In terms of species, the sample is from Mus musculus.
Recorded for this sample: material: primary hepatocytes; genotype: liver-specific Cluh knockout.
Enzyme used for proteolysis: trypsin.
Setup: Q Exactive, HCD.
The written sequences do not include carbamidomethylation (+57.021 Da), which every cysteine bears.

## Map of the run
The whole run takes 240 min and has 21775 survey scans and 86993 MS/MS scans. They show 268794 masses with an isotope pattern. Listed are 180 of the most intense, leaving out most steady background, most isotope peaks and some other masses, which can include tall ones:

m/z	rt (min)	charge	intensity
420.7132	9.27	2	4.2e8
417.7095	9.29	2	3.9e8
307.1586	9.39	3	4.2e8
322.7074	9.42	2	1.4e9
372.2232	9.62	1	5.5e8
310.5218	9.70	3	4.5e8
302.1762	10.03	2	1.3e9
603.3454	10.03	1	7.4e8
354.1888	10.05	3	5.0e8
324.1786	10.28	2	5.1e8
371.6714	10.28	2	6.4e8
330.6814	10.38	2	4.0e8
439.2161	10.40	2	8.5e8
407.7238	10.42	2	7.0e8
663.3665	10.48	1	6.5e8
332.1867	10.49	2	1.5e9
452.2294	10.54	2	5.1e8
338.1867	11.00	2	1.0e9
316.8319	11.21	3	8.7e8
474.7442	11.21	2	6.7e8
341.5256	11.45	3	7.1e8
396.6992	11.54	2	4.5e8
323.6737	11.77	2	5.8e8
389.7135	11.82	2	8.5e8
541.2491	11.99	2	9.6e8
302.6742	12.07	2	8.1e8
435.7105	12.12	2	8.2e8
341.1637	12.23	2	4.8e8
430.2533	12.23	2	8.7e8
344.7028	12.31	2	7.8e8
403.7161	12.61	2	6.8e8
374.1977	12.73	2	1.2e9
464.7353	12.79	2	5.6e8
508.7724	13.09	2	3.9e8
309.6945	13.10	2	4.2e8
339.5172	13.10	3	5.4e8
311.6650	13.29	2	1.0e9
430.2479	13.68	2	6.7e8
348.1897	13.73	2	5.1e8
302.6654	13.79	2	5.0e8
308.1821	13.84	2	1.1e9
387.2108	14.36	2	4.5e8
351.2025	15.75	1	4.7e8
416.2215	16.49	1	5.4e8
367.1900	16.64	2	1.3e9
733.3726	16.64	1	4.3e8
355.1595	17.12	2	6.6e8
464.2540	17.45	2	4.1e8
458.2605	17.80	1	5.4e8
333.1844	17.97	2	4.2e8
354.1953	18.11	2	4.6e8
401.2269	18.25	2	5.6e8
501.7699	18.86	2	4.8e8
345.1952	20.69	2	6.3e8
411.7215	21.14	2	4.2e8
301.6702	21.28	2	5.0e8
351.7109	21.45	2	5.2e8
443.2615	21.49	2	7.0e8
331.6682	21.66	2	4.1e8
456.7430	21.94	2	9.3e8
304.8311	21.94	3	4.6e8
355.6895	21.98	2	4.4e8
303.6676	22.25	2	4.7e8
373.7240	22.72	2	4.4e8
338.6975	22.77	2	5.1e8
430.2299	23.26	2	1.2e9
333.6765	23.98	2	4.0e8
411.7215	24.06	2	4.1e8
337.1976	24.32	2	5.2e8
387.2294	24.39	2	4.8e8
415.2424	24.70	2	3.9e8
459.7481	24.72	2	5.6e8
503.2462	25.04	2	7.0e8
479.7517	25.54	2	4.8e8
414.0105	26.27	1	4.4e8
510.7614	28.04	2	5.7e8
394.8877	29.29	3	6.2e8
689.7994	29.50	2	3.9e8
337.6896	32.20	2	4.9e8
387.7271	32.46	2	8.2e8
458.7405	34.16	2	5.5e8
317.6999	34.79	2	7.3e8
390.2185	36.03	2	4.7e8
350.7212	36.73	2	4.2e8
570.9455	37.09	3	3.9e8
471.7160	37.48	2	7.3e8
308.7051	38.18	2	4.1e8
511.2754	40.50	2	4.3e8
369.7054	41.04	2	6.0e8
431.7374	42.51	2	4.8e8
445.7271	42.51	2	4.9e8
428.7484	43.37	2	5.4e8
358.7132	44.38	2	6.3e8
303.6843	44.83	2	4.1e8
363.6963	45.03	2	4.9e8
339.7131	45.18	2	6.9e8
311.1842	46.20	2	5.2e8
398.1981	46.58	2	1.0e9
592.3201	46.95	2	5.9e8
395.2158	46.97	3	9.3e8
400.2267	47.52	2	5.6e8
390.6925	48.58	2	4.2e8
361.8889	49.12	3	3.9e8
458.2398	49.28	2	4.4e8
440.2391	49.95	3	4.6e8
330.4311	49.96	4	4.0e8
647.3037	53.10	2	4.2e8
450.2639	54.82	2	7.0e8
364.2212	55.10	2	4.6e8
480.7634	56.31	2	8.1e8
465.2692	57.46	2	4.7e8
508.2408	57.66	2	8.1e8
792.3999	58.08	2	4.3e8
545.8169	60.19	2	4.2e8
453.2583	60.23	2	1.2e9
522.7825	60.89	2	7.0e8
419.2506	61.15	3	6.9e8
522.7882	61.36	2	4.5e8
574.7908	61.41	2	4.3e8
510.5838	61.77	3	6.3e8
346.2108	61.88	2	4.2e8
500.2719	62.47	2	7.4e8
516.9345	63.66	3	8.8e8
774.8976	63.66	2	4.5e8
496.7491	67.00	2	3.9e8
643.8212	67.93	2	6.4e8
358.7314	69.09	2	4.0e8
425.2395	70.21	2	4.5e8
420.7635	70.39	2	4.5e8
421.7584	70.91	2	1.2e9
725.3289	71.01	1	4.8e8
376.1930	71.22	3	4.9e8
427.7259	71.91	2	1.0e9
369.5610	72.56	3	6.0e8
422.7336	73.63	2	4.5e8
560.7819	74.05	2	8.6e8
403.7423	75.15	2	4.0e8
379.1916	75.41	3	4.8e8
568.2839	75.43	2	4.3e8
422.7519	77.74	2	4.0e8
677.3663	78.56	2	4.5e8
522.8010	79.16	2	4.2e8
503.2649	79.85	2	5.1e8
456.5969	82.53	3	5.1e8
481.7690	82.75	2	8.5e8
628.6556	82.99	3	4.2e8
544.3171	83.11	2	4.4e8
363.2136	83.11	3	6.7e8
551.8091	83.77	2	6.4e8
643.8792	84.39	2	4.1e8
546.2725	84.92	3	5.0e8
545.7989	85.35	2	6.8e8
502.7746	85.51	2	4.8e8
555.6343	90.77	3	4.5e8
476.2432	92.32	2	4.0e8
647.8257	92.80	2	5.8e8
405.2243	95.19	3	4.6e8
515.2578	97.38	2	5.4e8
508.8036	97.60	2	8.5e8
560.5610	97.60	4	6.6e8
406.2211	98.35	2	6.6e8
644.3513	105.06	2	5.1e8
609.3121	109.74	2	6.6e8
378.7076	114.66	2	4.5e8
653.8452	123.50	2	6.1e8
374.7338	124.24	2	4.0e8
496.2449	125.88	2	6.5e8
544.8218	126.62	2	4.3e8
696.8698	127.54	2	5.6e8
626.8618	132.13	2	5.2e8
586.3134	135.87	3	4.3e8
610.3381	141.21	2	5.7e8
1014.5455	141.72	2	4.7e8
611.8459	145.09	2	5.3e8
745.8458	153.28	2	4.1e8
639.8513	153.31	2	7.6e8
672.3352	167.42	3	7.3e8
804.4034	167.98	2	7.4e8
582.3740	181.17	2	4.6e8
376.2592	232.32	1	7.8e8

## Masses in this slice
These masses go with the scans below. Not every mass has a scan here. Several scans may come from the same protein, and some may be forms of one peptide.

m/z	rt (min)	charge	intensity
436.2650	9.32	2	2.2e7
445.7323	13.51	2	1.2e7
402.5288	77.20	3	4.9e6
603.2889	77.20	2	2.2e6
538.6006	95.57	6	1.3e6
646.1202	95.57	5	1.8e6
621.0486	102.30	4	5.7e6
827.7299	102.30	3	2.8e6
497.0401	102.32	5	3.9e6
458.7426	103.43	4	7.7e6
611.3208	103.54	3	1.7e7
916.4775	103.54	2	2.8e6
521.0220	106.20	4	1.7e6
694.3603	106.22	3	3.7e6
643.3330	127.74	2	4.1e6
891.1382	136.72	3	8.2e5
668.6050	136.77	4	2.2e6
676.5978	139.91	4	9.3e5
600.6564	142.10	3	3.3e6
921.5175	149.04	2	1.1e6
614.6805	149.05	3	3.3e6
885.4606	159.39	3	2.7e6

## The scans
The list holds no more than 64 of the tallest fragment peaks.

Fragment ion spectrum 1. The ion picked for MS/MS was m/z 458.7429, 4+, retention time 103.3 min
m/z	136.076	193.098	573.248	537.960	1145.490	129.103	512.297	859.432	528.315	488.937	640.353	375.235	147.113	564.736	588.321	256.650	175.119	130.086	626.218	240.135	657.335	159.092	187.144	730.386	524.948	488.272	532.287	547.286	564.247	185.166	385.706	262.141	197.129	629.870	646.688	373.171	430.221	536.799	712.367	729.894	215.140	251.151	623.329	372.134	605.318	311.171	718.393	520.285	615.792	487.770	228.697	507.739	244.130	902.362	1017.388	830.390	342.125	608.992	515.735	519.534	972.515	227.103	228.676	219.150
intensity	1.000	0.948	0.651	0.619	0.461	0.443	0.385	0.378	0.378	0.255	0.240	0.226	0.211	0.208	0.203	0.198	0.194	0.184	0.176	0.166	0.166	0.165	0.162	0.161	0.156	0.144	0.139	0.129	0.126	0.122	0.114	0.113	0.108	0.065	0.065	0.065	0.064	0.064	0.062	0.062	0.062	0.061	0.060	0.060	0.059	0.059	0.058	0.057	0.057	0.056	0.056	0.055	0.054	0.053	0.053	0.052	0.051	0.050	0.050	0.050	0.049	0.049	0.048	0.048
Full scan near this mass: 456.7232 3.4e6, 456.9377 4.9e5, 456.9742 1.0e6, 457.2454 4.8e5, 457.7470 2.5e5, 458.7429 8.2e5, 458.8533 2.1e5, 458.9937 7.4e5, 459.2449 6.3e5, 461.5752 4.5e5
Sequence: GYFVRTPEELQHSLR [near certain]
Interpreted peaks: Imm-Y 136.076; y1 175.119; a2 193.098; y4²⁺ 256.650; y3 375.235; y12³⁺ 488.937; y4 512.297; y13³⁺ 537.960; y10²⁺ 605.318; b5 623.329; y5 640.353

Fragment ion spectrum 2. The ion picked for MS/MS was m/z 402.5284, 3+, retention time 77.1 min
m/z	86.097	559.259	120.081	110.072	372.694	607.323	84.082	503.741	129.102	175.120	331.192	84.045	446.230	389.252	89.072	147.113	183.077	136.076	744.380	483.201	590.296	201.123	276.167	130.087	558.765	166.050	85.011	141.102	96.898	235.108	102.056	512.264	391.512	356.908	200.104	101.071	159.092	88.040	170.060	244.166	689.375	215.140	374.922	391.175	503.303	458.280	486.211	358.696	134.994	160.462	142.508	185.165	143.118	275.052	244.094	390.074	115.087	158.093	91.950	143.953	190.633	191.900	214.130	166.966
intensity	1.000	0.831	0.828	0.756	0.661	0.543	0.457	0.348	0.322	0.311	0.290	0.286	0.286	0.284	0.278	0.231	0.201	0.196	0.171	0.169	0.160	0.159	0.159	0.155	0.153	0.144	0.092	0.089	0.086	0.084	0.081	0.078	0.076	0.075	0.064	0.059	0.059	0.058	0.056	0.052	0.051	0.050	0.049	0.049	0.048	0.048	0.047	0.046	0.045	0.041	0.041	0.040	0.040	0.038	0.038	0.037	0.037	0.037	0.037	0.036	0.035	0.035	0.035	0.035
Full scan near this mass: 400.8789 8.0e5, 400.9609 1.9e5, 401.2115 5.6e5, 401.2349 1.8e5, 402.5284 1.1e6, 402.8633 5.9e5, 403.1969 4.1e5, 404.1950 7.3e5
Sequence: AQDFHW[+31.9898]LTR [very likely]
Interpreted peaks: Imm-Q-NH3 84.045; Imm-L/I 86.097; Imm-D 88.040; Imm-Q 101.071; Imm-H 110.072; Imm-F 120.081; y1-NH3 158.093; Imm-W 159.092; y1 175.120; b2-NH3 183.077; b2 200.104; int(LT) 215.140; int(QD) 244.094; y2 276.167; y5²⁺ 372.694; y3 389.252; y6²⁺ 446.230; y7²⁺ 503.741; y8-H2O²⁺ 558.765; y8-NH3²⁺ 559.259; y4-NH3 590.296; y4 607.323; y5 744.380

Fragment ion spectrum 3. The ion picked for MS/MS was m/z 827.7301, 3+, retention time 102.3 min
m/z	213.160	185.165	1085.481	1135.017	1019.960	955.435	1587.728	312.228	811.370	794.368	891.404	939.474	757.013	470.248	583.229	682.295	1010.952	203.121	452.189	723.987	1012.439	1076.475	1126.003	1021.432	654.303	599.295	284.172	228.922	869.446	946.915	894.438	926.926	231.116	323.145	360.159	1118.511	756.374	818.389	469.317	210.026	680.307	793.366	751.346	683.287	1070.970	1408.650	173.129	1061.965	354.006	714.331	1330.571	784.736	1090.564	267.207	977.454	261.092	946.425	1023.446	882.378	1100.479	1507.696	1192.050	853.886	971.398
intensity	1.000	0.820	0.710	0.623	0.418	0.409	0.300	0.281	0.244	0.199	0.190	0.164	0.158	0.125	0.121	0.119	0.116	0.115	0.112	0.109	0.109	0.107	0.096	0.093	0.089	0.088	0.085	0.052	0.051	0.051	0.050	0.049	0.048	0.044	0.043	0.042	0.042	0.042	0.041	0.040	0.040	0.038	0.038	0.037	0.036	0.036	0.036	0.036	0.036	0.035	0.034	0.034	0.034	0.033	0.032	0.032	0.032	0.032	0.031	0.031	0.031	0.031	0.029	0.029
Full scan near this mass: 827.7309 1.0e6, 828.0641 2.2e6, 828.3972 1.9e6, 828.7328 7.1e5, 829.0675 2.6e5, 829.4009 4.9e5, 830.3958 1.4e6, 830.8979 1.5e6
Sequence: VLVMEGAGHPCYLDKPDEWHK [near certain]
Interpreted peaks: a2 185.165; int(VM-CO) 203.121; b2 213.160; int(VM) 231.116; int(ME) 261.092; y2 284.172; b3 312.228; int(GAGH) 323.145; int(VME) 360.159; y3 470.248; y4 599.295; y5 714.331; y18³⁺ 723.987; y19³⁺ 757.013; y6-H2O 793.366; y12²⁺ 794.368; y6 811.370; y13-H2O²⁺ 853.886; y14²⁺ 891.404; y15²⁺ 926.926; y7 939.474; y16-H2O²⁺ 946.425; y16-NH3²⁺ 946.915; y16²⁺ 955.435; y17-H2O²⁺ 1010.952; y17²⁺ 1019.960; y18-H2O²⁺ 1076.475; y18²⁺ 1085.481; y19-H2O²⁺ 1126.003; y19²⁺ 1135.017; y12 1587.728

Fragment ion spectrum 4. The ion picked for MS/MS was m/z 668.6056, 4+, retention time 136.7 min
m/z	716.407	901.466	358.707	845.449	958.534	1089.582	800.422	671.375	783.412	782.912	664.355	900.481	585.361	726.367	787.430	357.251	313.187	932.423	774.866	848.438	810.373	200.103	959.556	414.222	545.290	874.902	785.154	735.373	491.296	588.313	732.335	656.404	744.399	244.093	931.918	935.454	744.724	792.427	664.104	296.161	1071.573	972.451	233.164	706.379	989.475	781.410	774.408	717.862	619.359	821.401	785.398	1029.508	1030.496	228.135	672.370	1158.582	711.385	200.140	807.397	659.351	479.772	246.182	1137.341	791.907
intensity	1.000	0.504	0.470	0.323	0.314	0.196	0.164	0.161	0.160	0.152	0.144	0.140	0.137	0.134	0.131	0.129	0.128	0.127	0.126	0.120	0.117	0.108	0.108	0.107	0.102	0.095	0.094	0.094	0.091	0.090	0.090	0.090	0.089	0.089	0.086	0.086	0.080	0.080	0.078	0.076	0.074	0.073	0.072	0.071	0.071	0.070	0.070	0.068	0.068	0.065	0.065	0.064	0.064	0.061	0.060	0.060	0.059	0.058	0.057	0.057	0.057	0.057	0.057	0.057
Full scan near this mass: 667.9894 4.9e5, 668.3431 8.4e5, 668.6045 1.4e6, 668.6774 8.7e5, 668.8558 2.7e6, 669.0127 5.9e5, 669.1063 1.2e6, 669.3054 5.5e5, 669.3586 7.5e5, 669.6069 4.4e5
Sequence: QALQDTSKPCLLNIMIEPQSTRK [near certain]
Interpreted peaks: b2 200.103; int(LN-CO) 200.140; int(LN) 228.135; int(QD) 244.093; b3-NH3 296.161; b3 313.187; y6²⁺ 358.707; y7-H2O²⁺ 414.222; y8²⁺ 479.772; y4 491.296; y9²⁺ 545.290; y5 619.359; prec-H2O⁴⁺ 664.104; prec-NH3⁴⁺ 664.355; y17³⁺ 672.370; int(PCLLNI) 711.385; y6 716.407; b13-H2O²⁺ 726.367; b13²⁺ 735.373; y19³⁺ 744.399; b14-H2O²⁺ 782.912; b14-NH3²⁺ 783.412; b14²⁺ 791.907; y7 845.449; y22³⁺ 848.438; y15²⁺ 900.481; y8 958.534; y9-H2O 1071.573; y9 1089.582
Probable co-eluting peptide: IFNNGADLSGITEENAPLK, 3+, precursor 668.34. Ions: y3 357.251; y6 671.375; b7 732.335; y7 800.422; y8 901.466; b10 989.475

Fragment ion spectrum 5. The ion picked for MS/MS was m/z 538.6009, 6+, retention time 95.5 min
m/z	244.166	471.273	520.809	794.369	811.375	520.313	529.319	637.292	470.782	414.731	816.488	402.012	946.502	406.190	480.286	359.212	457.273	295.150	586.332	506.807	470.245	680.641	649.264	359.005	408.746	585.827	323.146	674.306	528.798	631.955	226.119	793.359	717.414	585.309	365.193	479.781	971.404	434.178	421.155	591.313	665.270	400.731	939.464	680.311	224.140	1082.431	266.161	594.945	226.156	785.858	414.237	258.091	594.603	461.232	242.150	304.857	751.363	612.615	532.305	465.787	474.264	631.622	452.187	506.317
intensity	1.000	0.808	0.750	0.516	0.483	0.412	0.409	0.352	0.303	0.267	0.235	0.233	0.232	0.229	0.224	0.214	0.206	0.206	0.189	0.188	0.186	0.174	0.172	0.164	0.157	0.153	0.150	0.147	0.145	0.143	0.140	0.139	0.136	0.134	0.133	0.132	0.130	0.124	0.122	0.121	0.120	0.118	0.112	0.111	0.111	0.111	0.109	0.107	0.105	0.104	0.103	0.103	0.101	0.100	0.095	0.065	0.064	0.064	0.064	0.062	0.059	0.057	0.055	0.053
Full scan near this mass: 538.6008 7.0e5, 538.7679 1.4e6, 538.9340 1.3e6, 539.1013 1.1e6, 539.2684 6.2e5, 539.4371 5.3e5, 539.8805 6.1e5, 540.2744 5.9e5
Relative to scan 3, this peptide measures about 745.39 Da heavier. Recurring here: that scan's y3, y6, y7 and y12²⁺.
Sequence: QLPNHRVLVMEGAGHPCYLDKPDEWHK [very likely]
Interpreted peaks: b2-H2O 224.140; int(KP) 226.156; b2 242.150; int(PC) 258.091; y2-H2O 266.161; int(GAGH) 323.146; b6-NH3²⁺ 365.193; y6²⁺ 406.190; b7-H2O²⁺ 414.237; b7-NH3²⁺ 414.731; int(PCY) 421.155; y7-H2O²⁺ 461.232; y3 470.245; b8-H2O²⁺ 470.782; b8-NH3²⁺ 471.273; b8²⁺ 479.781; int(HRVL) 506.317; b9-H2O²⁺ 520.313; b9-NH3²⁺ 520.809; b9²⁺ 529.319; b10-H2O²⁺ 585.827; b10-NH3²⁺ 586.332; y14³⁺ 594.603; y16³⁺ 637.292; int(PCYLD) 649.264; int(PDEWH) 665.270; y17³⁺ 680.311; y17³⁺ isotope 680.641; int(PNHRVL) 717.414; y12-NH3²⁺ 785.858; y6-H2O 793.359; y12²⁺ 794.369; y6 811.375; y7 939.464

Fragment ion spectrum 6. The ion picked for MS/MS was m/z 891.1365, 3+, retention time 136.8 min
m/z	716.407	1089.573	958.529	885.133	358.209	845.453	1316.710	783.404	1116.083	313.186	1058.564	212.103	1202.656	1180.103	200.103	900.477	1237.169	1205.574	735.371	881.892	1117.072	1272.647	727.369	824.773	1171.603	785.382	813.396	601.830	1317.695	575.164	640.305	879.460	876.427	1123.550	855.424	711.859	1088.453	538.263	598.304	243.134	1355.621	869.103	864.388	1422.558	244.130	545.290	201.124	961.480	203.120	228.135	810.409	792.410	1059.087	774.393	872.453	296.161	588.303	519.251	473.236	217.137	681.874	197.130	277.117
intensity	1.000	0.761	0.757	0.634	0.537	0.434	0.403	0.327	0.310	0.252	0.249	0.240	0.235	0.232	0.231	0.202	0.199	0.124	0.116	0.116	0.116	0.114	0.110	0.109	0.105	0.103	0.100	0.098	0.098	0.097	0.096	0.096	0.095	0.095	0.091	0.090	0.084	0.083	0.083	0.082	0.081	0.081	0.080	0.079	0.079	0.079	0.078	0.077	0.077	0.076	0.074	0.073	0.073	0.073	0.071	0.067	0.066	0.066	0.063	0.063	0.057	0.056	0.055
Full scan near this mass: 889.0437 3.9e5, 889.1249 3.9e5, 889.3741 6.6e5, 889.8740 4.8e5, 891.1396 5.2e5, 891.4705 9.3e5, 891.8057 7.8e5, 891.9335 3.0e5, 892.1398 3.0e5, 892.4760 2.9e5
The same neutral mass as scan 4, in a different charge state and at about the same time. Recurring here: that scan's b3, b13²⁺, y6, y7, y8, y9, y9²⁺ and y15²⁺.
Sequence: QALQDTSKPCLLNIMIEPQSTRK [near certain]
Interpreted peaks: b2 200.103; int(LN) 228.135; int(IE) 243.134; b3-NH3 296.161; b3 313.186; b5-H2O 538.263; y9²⁺ 545.290; int(PCLLN) 598.304; y10²⁺ 601.830; b6-NH3 640.305; y6 716.407; b13²⁺ 735.371; b14-NH3²⁺ 783.404; y21³⁺ 824.773; y7 845.453; b8-NH3 855.424; b8 872.453; prec-H2O³⁺ 885.133; y15²⁺ 900.477; y8 958.529; y18²⁺ 1058.564; y9 1089.573; y19²⁺ 1116.083; y20-NH3²⁺ 1171.603; y20²⁺ 1180.103; y10 1202.656; y11 1316.710

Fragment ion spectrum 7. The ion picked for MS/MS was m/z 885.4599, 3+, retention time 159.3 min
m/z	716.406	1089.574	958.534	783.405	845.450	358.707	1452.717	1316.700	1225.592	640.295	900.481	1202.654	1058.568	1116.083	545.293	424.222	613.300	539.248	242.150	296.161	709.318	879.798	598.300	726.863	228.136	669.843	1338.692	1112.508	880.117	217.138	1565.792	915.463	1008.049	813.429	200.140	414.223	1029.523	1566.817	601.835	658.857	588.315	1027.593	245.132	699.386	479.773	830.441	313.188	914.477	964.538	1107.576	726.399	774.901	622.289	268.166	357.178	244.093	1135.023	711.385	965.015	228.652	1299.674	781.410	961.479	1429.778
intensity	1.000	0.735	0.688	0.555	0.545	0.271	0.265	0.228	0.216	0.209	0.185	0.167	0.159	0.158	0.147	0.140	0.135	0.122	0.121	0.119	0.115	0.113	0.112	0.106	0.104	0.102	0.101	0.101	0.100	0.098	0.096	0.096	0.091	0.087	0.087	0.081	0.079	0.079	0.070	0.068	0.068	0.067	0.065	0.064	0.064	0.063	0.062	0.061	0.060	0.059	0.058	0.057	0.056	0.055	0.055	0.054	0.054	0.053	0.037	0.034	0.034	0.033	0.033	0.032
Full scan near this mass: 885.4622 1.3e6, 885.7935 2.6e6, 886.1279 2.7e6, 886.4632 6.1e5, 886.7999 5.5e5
Against scan 6, the neutral mass is about 17.03 Da lighter. Shared peaks include scan 6's y9, y9²⁺, y10, y10²⁺, y11, y15²⁺, y18²⁺ and y19²⁺. Shifted by that mass, divided by the ion's charge: that scan's b3 to 296.161, b13²⁺ to 726.863.
Sequence: [-17.0265]-QALQDTSKPCLLNIMIEPQSTRK [near certain]
Interpreted peaks: int(LN-CO) 200.140; int(IM-CO) 217.138; int(LN) 228.136; int(LQ) 242.150; int(QD) 244.093; int(IM) 245.132; a3 268.166; b3 296.161; int(ALQ) 313.188; int(LQD) 357.178; y6²⁺ 358.707; y7-H2O²⁺ 414.223; b4 424.222; y8²⁺ 479.773; b5 539.248; y9²⁺ 545.293; int(PCLLN) 598.300; y10²⁺ 601.835; b11²⁺ 613.300; b6-H2O 622.289; b6 640.295; y11²⁺ 658.857; b12²⁺ 669.843; y6-NH3 699.386; b7-H2O 709.318; int(PCLLNI) 711.385; y6 716.406; b13²⁺ 726.863; b14²⁺ 783.405; y7 845.450; y15²⁺ 900.481; y8 958.534; b17-NH3²⁺ 961.479; y17²⁺ 1008.049; y18²⁺ 1058.568; y9 1089.574; y19-NH3²⁺ 1107.576; b10 1112.508; y19²⁺ 1116.083; y10 1202.654; b11 1225.592; y11-NH3 1299.674; y11 1316.700; y12 1429.778; b13 1452.717; b14 1565.792

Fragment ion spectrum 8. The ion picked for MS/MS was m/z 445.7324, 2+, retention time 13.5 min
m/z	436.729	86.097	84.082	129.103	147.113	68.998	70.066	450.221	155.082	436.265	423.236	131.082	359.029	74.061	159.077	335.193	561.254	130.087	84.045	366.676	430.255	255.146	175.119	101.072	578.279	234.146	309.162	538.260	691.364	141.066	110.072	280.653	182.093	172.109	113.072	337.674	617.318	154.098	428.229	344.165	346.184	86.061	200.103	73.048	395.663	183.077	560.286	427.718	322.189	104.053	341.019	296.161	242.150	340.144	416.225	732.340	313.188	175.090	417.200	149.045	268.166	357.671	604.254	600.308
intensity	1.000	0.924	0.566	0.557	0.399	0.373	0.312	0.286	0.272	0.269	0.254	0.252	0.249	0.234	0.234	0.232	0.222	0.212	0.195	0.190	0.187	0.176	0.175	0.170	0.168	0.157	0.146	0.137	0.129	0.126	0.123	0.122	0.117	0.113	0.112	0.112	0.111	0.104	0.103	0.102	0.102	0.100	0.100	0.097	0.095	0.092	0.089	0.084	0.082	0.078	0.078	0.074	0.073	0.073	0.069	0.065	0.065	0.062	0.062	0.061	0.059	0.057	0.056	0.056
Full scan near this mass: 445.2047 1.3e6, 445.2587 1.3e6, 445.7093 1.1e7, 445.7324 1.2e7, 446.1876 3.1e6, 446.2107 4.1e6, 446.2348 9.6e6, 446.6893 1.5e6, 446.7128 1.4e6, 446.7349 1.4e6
Sequence: QALQDTSK [near certain]
Interpreted peaks: Imm-T 74.061; Imm-Q-NH3 84.045; Imm-K-NH3 84.082; Imm-L/I 86.097; a1 101.072; y1-H2O 129.103; y1-NH3 130.087; y1 147.113; a2 172.109; b2-H2O 182.093; b2-NH3 183.077; b2 200.103; y2 234.146; int(LQ) 242.150; b3-NH3 296.161; b3 313.188; y3 335.193; y6-NH3²⁺ 337.674; y6²⁺ 346.184; b4-H2O 423.236; prec-H2O²⁺ 436.729; y4 450.221; b5-H2O 538.260; y5-NH3 561.254; y5 578.279; y6 691.364

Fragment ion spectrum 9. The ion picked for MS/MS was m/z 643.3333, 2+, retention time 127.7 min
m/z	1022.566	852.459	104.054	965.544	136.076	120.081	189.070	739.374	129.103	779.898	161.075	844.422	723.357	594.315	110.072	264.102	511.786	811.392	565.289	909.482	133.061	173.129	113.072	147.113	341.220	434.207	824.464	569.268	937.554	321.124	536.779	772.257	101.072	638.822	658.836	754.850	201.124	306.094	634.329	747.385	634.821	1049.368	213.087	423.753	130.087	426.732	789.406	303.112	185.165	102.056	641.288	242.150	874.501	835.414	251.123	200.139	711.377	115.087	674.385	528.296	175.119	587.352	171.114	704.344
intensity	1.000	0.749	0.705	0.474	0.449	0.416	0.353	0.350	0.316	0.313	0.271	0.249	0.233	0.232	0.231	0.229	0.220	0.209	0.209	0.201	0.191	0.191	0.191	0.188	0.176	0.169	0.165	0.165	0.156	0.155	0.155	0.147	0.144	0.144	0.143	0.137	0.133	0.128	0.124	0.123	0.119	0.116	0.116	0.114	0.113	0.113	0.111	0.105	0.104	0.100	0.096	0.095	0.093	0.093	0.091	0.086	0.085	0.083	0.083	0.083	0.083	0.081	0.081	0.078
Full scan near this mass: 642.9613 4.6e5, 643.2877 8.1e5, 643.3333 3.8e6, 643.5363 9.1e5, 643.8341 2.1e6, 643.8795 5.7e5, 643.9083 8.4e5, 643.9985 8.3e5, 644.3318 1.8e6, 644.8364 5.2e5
Sequence: no reliable match

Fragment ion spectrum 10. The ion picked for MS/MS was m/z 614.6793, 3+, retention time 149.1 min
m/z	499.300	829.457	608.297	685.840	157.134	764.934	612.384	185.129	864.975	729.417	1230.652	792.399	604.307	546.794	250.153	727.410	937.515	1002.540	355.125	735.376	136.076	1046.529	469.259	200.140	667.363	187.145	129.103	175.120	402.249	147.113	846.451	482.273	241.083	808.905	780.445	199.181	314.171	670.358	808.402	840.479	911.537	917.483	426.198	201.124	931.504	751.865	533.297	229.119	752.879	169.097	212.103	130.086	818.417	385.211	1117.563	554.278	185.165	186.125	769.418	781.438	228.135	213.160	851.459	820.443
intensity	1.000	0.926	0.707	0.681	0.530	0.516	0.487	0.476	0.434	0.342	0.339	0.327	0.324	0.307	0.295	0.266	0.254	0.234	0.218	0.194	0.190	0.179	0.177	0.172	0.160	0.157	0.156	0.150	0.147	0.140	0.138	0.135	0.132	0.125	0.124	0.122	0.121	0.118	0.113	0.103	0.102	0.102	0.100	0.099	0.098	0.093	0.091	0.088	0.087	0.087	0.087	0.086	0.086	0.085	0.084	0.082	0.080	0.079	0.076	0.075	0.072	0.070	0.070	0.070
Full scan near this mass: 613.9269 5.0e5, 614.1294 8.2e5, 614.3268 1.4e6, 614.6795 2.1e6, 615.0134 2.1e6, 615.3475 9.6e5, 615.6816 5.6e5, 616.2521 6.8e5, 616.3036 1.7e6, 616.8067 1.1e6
Sequence: LAEAGYRAVAIDLPGLGR [near certain]
Interpreted peaks: Imm-Y 136.076; a2 157.134; y1 175.120; b2 185.129; int(ID-CO) 201.124; int(GLG) 228.135; int(ID) 229.119; y5²⁺ 250.153; b3 314.171; b4 385.211; y4 402.249; y5-NH3 482.273; y5 499.300; y6 612.384; y7 727.410; y14²⁺ 729.417; y15²⁺ 764.934; y16²⁺ 829.457; y17²⁺ 864.975; y9 911.537; b9 931.504; b10 1002.540; b12 1230.652

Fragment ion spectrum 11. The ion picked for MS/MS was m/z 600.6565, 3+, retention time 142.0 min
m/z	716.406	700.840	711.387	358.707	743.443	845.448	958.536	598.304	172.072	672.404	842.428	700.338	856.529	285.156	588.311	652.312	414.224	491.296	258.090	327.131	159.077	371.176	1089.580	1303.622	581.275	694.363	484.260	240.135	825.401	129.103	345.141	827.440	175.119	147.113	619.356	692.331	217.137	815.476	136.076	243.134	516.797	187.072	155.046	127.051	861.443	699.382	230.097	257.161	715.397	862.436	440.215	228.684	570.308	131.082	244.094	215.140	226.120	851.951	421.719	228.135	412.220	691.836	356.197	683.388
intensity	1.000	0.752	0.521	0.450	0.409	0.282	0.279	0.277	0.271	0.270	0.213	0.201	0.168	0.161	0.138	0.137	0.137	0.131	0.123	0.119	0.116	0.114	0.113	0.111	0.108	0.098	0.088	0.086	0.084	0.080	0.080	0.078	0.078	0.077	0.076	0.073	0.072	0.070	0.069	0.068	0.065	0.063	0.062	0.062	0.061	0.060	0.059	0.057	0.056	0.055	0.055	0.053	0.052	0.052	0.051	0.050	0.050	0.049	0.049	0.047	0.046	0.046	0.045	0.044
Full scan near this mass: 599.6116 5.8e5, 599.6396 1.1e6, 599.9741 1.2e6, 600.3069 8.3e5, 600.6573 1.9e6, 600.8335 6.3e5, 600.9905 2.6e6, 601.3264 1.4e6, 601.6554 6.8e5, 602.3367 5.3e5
Relative to scan 6, this peptide measures about 871.44 Da lighter. Shared peaks include that scan's y6, y7, y8 and y9.
Sequence: PCLLNIMIEPQSTRK [near certain]
Interpreted peaks: y1-H2O 129.103; y1 147.113; int(IE-CO) 215.140; int(PQ) 226.120; int(LN) 228.135; a2 230.097; int(IE) 243.134; b2 258.090; y6²⁺ 358.707; b3 371.176; y7-H2O²⁺ 414.224; b4 484.260; y4 491.296; a5 570.308; b5-NH3 581.275; b5 598.304; y5 619.356; a6 683.388; b6-NH3 694.363; y6-NH3 699.382; b6 711.387; y12²⁺ 715.397; y6 716.406; b7-NH3 825.401; b7 842.428; y7 845.448; y14²⁺ 851.951; y8 958.536; y9 1089.580

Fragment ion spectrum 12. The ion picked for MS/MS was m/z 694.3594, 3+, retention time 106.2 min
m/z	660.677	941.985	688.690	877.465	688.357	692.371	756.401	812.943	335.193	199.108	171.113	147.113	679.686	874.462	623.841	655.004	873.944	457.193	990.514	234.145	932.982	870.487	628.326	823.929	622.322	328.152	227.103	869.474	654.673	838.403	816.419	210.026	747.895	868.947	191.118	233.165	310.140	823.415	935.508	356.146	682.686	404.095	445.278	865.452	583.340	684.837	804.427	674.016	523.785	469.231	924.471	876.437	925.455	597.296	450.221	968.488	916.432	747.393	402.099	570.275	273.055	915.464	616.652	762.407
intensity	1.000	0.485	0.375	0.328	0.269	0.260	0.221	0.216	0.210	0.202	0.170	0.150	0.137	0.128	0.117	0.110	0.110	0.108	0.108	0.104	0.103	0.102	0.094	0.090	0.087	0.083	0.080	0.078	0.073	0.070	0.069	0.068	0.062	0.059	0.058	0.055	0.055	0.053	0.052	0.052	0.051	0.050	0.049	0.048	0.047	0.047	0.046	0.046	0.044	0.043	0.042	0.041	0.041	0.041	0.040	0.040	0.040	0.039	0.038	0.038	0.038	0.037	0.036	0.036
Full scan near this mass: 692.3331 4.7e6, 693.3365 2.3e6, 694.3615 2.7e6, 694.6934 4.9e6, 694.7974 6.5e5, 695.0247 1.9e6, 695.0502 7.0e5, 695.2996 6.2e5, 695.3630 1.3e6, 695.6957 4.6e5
Relative to scan 8, the neutral mass is about 1190.61 Da heavier. The peaks in common include scan 8's y1, y2, y3 and y4.
Sequence: TPEELQHSLRQALQDTSK [near certain]
Interpreted peaks: y1 147.113; a2 171.113; b2 199.108; int(PE) 227.103; y2 234.145; b3-H2O 310.140; b3 328.152; y3 335.193; int(PEE) 356.146; y4 450.221; b4 457.193; int(PEEL) 469.231; y9²⁺ 523.785; b5 570.275; y11²⁺ 623.841; y16³⁺ 628.326; y17³⁺ 660.677; prec-H2O³⁺ 688.357; prec-NH3³⁺ 688.690; y12²⁺ 692.371; y13-H2O²⁺ 747.393; y13-NH3²⁺ 747.895; y13²⁺ 756.401; y7 762.407; y14-NH3²⁺ 804.427; y14²⁺ 812.943; y15-NH3²⁺ 868.947; b15²⁺ 873.944; y15²⁺ 877.465; b16-H2O²⁺ 915.464; b16²⁺ 924.471; y16-H2O²⁺ 932.982; y16²⁺ 941.985; y17²⁺ 990.514

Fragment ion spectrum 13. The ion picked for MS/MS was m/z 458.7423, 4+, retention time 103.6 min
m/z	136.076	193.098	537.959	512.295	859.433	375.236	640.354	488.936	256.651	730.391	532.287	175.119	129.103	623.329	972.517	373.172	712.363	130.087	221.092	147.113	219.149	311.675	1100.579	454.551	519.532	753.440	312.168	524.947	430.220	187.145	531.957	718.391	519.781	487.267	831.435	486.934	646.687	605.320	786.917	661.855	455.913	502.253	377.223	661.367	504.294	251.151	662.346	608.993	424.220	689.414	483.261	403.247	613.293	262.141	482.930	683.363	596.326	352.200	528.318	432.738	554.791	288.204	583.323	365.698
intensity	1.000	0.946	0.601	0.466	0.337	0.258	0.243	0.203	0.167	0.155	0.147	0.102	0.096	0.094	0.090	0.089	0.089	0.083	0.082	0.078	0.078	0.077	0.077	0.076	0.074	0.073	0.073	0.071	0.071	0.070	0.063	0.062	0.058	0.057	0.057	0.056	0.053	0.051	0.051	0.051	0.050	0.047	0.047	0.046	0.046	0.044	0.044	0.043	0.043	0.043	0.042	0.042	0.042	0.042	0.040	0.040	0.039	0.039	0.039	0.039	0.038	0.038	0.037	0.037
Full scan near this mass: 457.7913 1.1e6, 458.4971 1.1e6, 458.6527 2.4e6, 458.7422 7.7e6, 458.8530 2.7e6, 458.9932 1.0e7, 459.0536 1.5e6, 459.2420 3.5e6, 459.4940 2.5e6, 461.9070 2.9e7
The same precursor as scan 1 and at about the same time. The peaks in common include that scan's y1, y3, y4, y4²⁺, y5, y10²⁺, y12³⁺ and y13³⁺.
Sequence: GYFVRTPEELQHSLR [near certain]
Interpreted peaks: Imm-Y 136.076; y1 175.119; a2 193.098; b2 221.092; y4²⁺ 256.651; y2 288.204; y5-H2O²⁺ 311.675; b5²⁺ 312.168; y3 375.236; y6²⁺ 377.223; int(FVR) 403.247; y7-H2O²⁺ 432.738; y11³⁺ 455.913; y12³⁺ 488.936; int(FVRT) 504.294; y4 512.295; y13³⁺ 537.959; y9²⁺ 554.791; y10²⁺ 605.320; b5 623.329; y5 640.354; y11²⁺ 683.363; y6 753.440

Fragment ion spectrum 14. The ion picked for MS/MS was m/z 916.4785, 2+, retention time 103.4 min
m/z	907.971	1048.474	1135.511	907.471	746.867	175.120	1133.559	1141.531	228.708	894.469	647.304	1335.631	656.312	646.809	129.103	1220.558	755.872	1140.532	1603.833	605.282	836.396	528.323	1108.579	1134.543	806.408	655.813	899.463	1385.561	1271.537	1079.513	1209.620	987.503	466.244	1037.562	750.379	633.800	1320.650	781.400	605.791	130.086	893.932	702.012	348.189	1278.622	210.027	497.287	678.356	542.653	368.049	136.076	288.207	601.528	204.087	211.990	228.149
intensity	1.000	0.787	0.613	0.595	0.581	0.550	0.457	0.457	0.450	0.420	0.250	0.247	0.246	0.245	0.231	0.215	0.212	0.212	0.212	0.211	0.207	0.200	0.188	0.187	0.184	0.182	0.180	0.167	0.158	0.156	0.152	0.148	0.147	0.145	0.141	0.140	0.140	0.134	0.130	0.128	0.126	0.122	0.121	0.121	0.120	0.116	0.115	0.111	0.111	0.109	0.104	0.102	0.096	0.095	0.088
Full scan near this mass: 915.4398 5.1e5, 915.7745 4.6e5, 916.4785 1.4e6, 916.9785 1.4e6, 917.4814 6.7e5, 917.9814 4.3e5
Sequence: GYFVRTPEELQHSLR [very likely]
Interpreted peaks: Imm-Y 136.076; y1 175.120; y2 288.207; int(LQHS) 466.244; prec-H2O²⁺ 907.471; prec-NH3²⁺ 907.971; b9 1079.513; y9 1108.579; y10 1209.620; b11 1320.650

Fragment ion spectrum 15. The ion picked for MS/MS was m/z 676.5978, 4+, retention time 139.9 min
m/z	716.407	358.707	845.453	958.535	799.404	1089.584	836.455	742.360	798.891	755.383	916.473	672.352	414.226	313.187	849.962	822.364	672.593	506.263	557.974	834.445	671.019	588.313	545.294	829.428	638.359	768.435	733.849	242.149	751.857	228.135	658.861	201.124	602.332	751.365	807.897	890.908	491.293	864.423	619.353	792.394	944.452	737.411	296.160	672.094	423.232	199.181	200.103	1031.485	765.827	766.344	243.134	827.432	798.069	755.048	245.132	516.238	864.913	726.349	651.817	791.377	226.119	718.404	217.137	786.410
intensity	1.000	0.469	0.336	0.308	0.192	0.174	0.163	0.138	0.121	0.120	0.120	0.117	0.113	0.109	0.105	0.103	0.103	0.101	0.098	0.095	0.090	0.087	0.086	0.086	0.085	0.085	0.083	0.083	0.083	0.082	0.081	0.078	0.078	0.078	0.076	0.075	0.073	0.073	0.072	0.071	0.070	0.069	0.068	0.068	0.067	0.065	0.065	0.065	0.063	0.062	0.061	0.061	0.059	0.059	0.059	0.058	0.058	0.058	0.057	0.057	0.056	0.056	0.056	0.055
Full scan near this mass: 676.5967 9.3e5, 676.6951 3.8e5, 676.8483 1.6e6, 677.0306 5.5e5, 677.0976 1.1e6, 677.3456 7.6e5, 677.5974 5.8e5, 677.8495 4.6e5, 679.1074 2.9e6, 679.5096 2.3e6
Sequence: no confident match

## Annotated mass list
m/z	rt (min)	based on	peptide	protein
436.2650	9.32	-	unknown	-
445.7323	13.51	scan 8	QALQDTSK	Hacl1
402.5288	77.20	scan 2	AQDFHW[+31.9898]LTR	Hacl1
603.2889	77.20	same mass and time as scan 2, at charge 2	AQDFHW[+31.9898]LTR	Hacl1
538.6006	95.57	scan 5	QLPNHRVLVMEGAGHPCYLDKPDEWHK	Abhd14b
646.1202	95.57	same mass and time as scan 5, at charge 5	QLPNHRVLVMEGAGHPCYLDKPDEWHK	Abhd14b
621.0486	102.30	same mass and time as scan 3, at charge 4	VLVMEGAGHPCYLDKPDEWHK	Abhd14b
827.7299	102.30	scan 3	VLVMEGAGHPCYLDKPDEWHK	Abhd14b
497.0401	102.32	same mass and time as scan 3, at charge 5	VLVMEGAGHPCYLDKPDEWHK	Abhd14b
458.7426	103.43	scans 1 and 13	GYFVRTPEELQHSLR	Hacl1
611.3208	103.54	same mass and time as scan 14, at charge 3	GYFVRTPEELQHSLR	Hacl1
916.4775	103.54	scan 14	GYFVRTPEELQHSLR	Hacl1
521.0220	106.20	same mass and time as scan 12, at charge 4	TPEELQHSLRQALQDTSK	Hacl1
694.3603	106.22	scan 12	TPEELQHSLRQALQDTSK	Hacl1
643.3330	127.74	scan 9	unknown	-
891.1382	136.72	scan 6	QALQDTSKPCLLNIMIEPQSTRK	Hacl1
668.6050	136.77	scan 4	QALQDTSKPCLLNIMIEPQSTRK	Hacl1
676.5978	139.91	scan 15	unknown	-
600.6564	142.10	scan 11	PCLLNIMIEPQSTRK	Hacl1
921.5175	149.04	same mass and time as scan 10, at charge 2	LAEAGYRAVAIDLPGLGR	Abhd14b
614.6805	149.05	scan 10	LAEAGYRAVAIDLPGLGR	Abhd14b
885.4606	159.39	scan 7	[-17.0265]-QALQDTSKPCLLNIMIEPQSTRK	Hacl1

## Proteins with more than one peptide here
- Scans 1, 2, 4, 6, 7, 8, 11, 12, 13 and 14: 6 peptides of 2-hydroxyacyl-CoA lyase 1 (Hacl1, Q9QXE0). These scans cover residues 532-578 of its 581 residues.
- Scans 3, 5 and 10: 3 peptides of Putative protein-lysine deacylase ABHD14B (Abhd14b, Q8VCR7). These scans cover residues 57-74 and 174-200 of its 210 residues.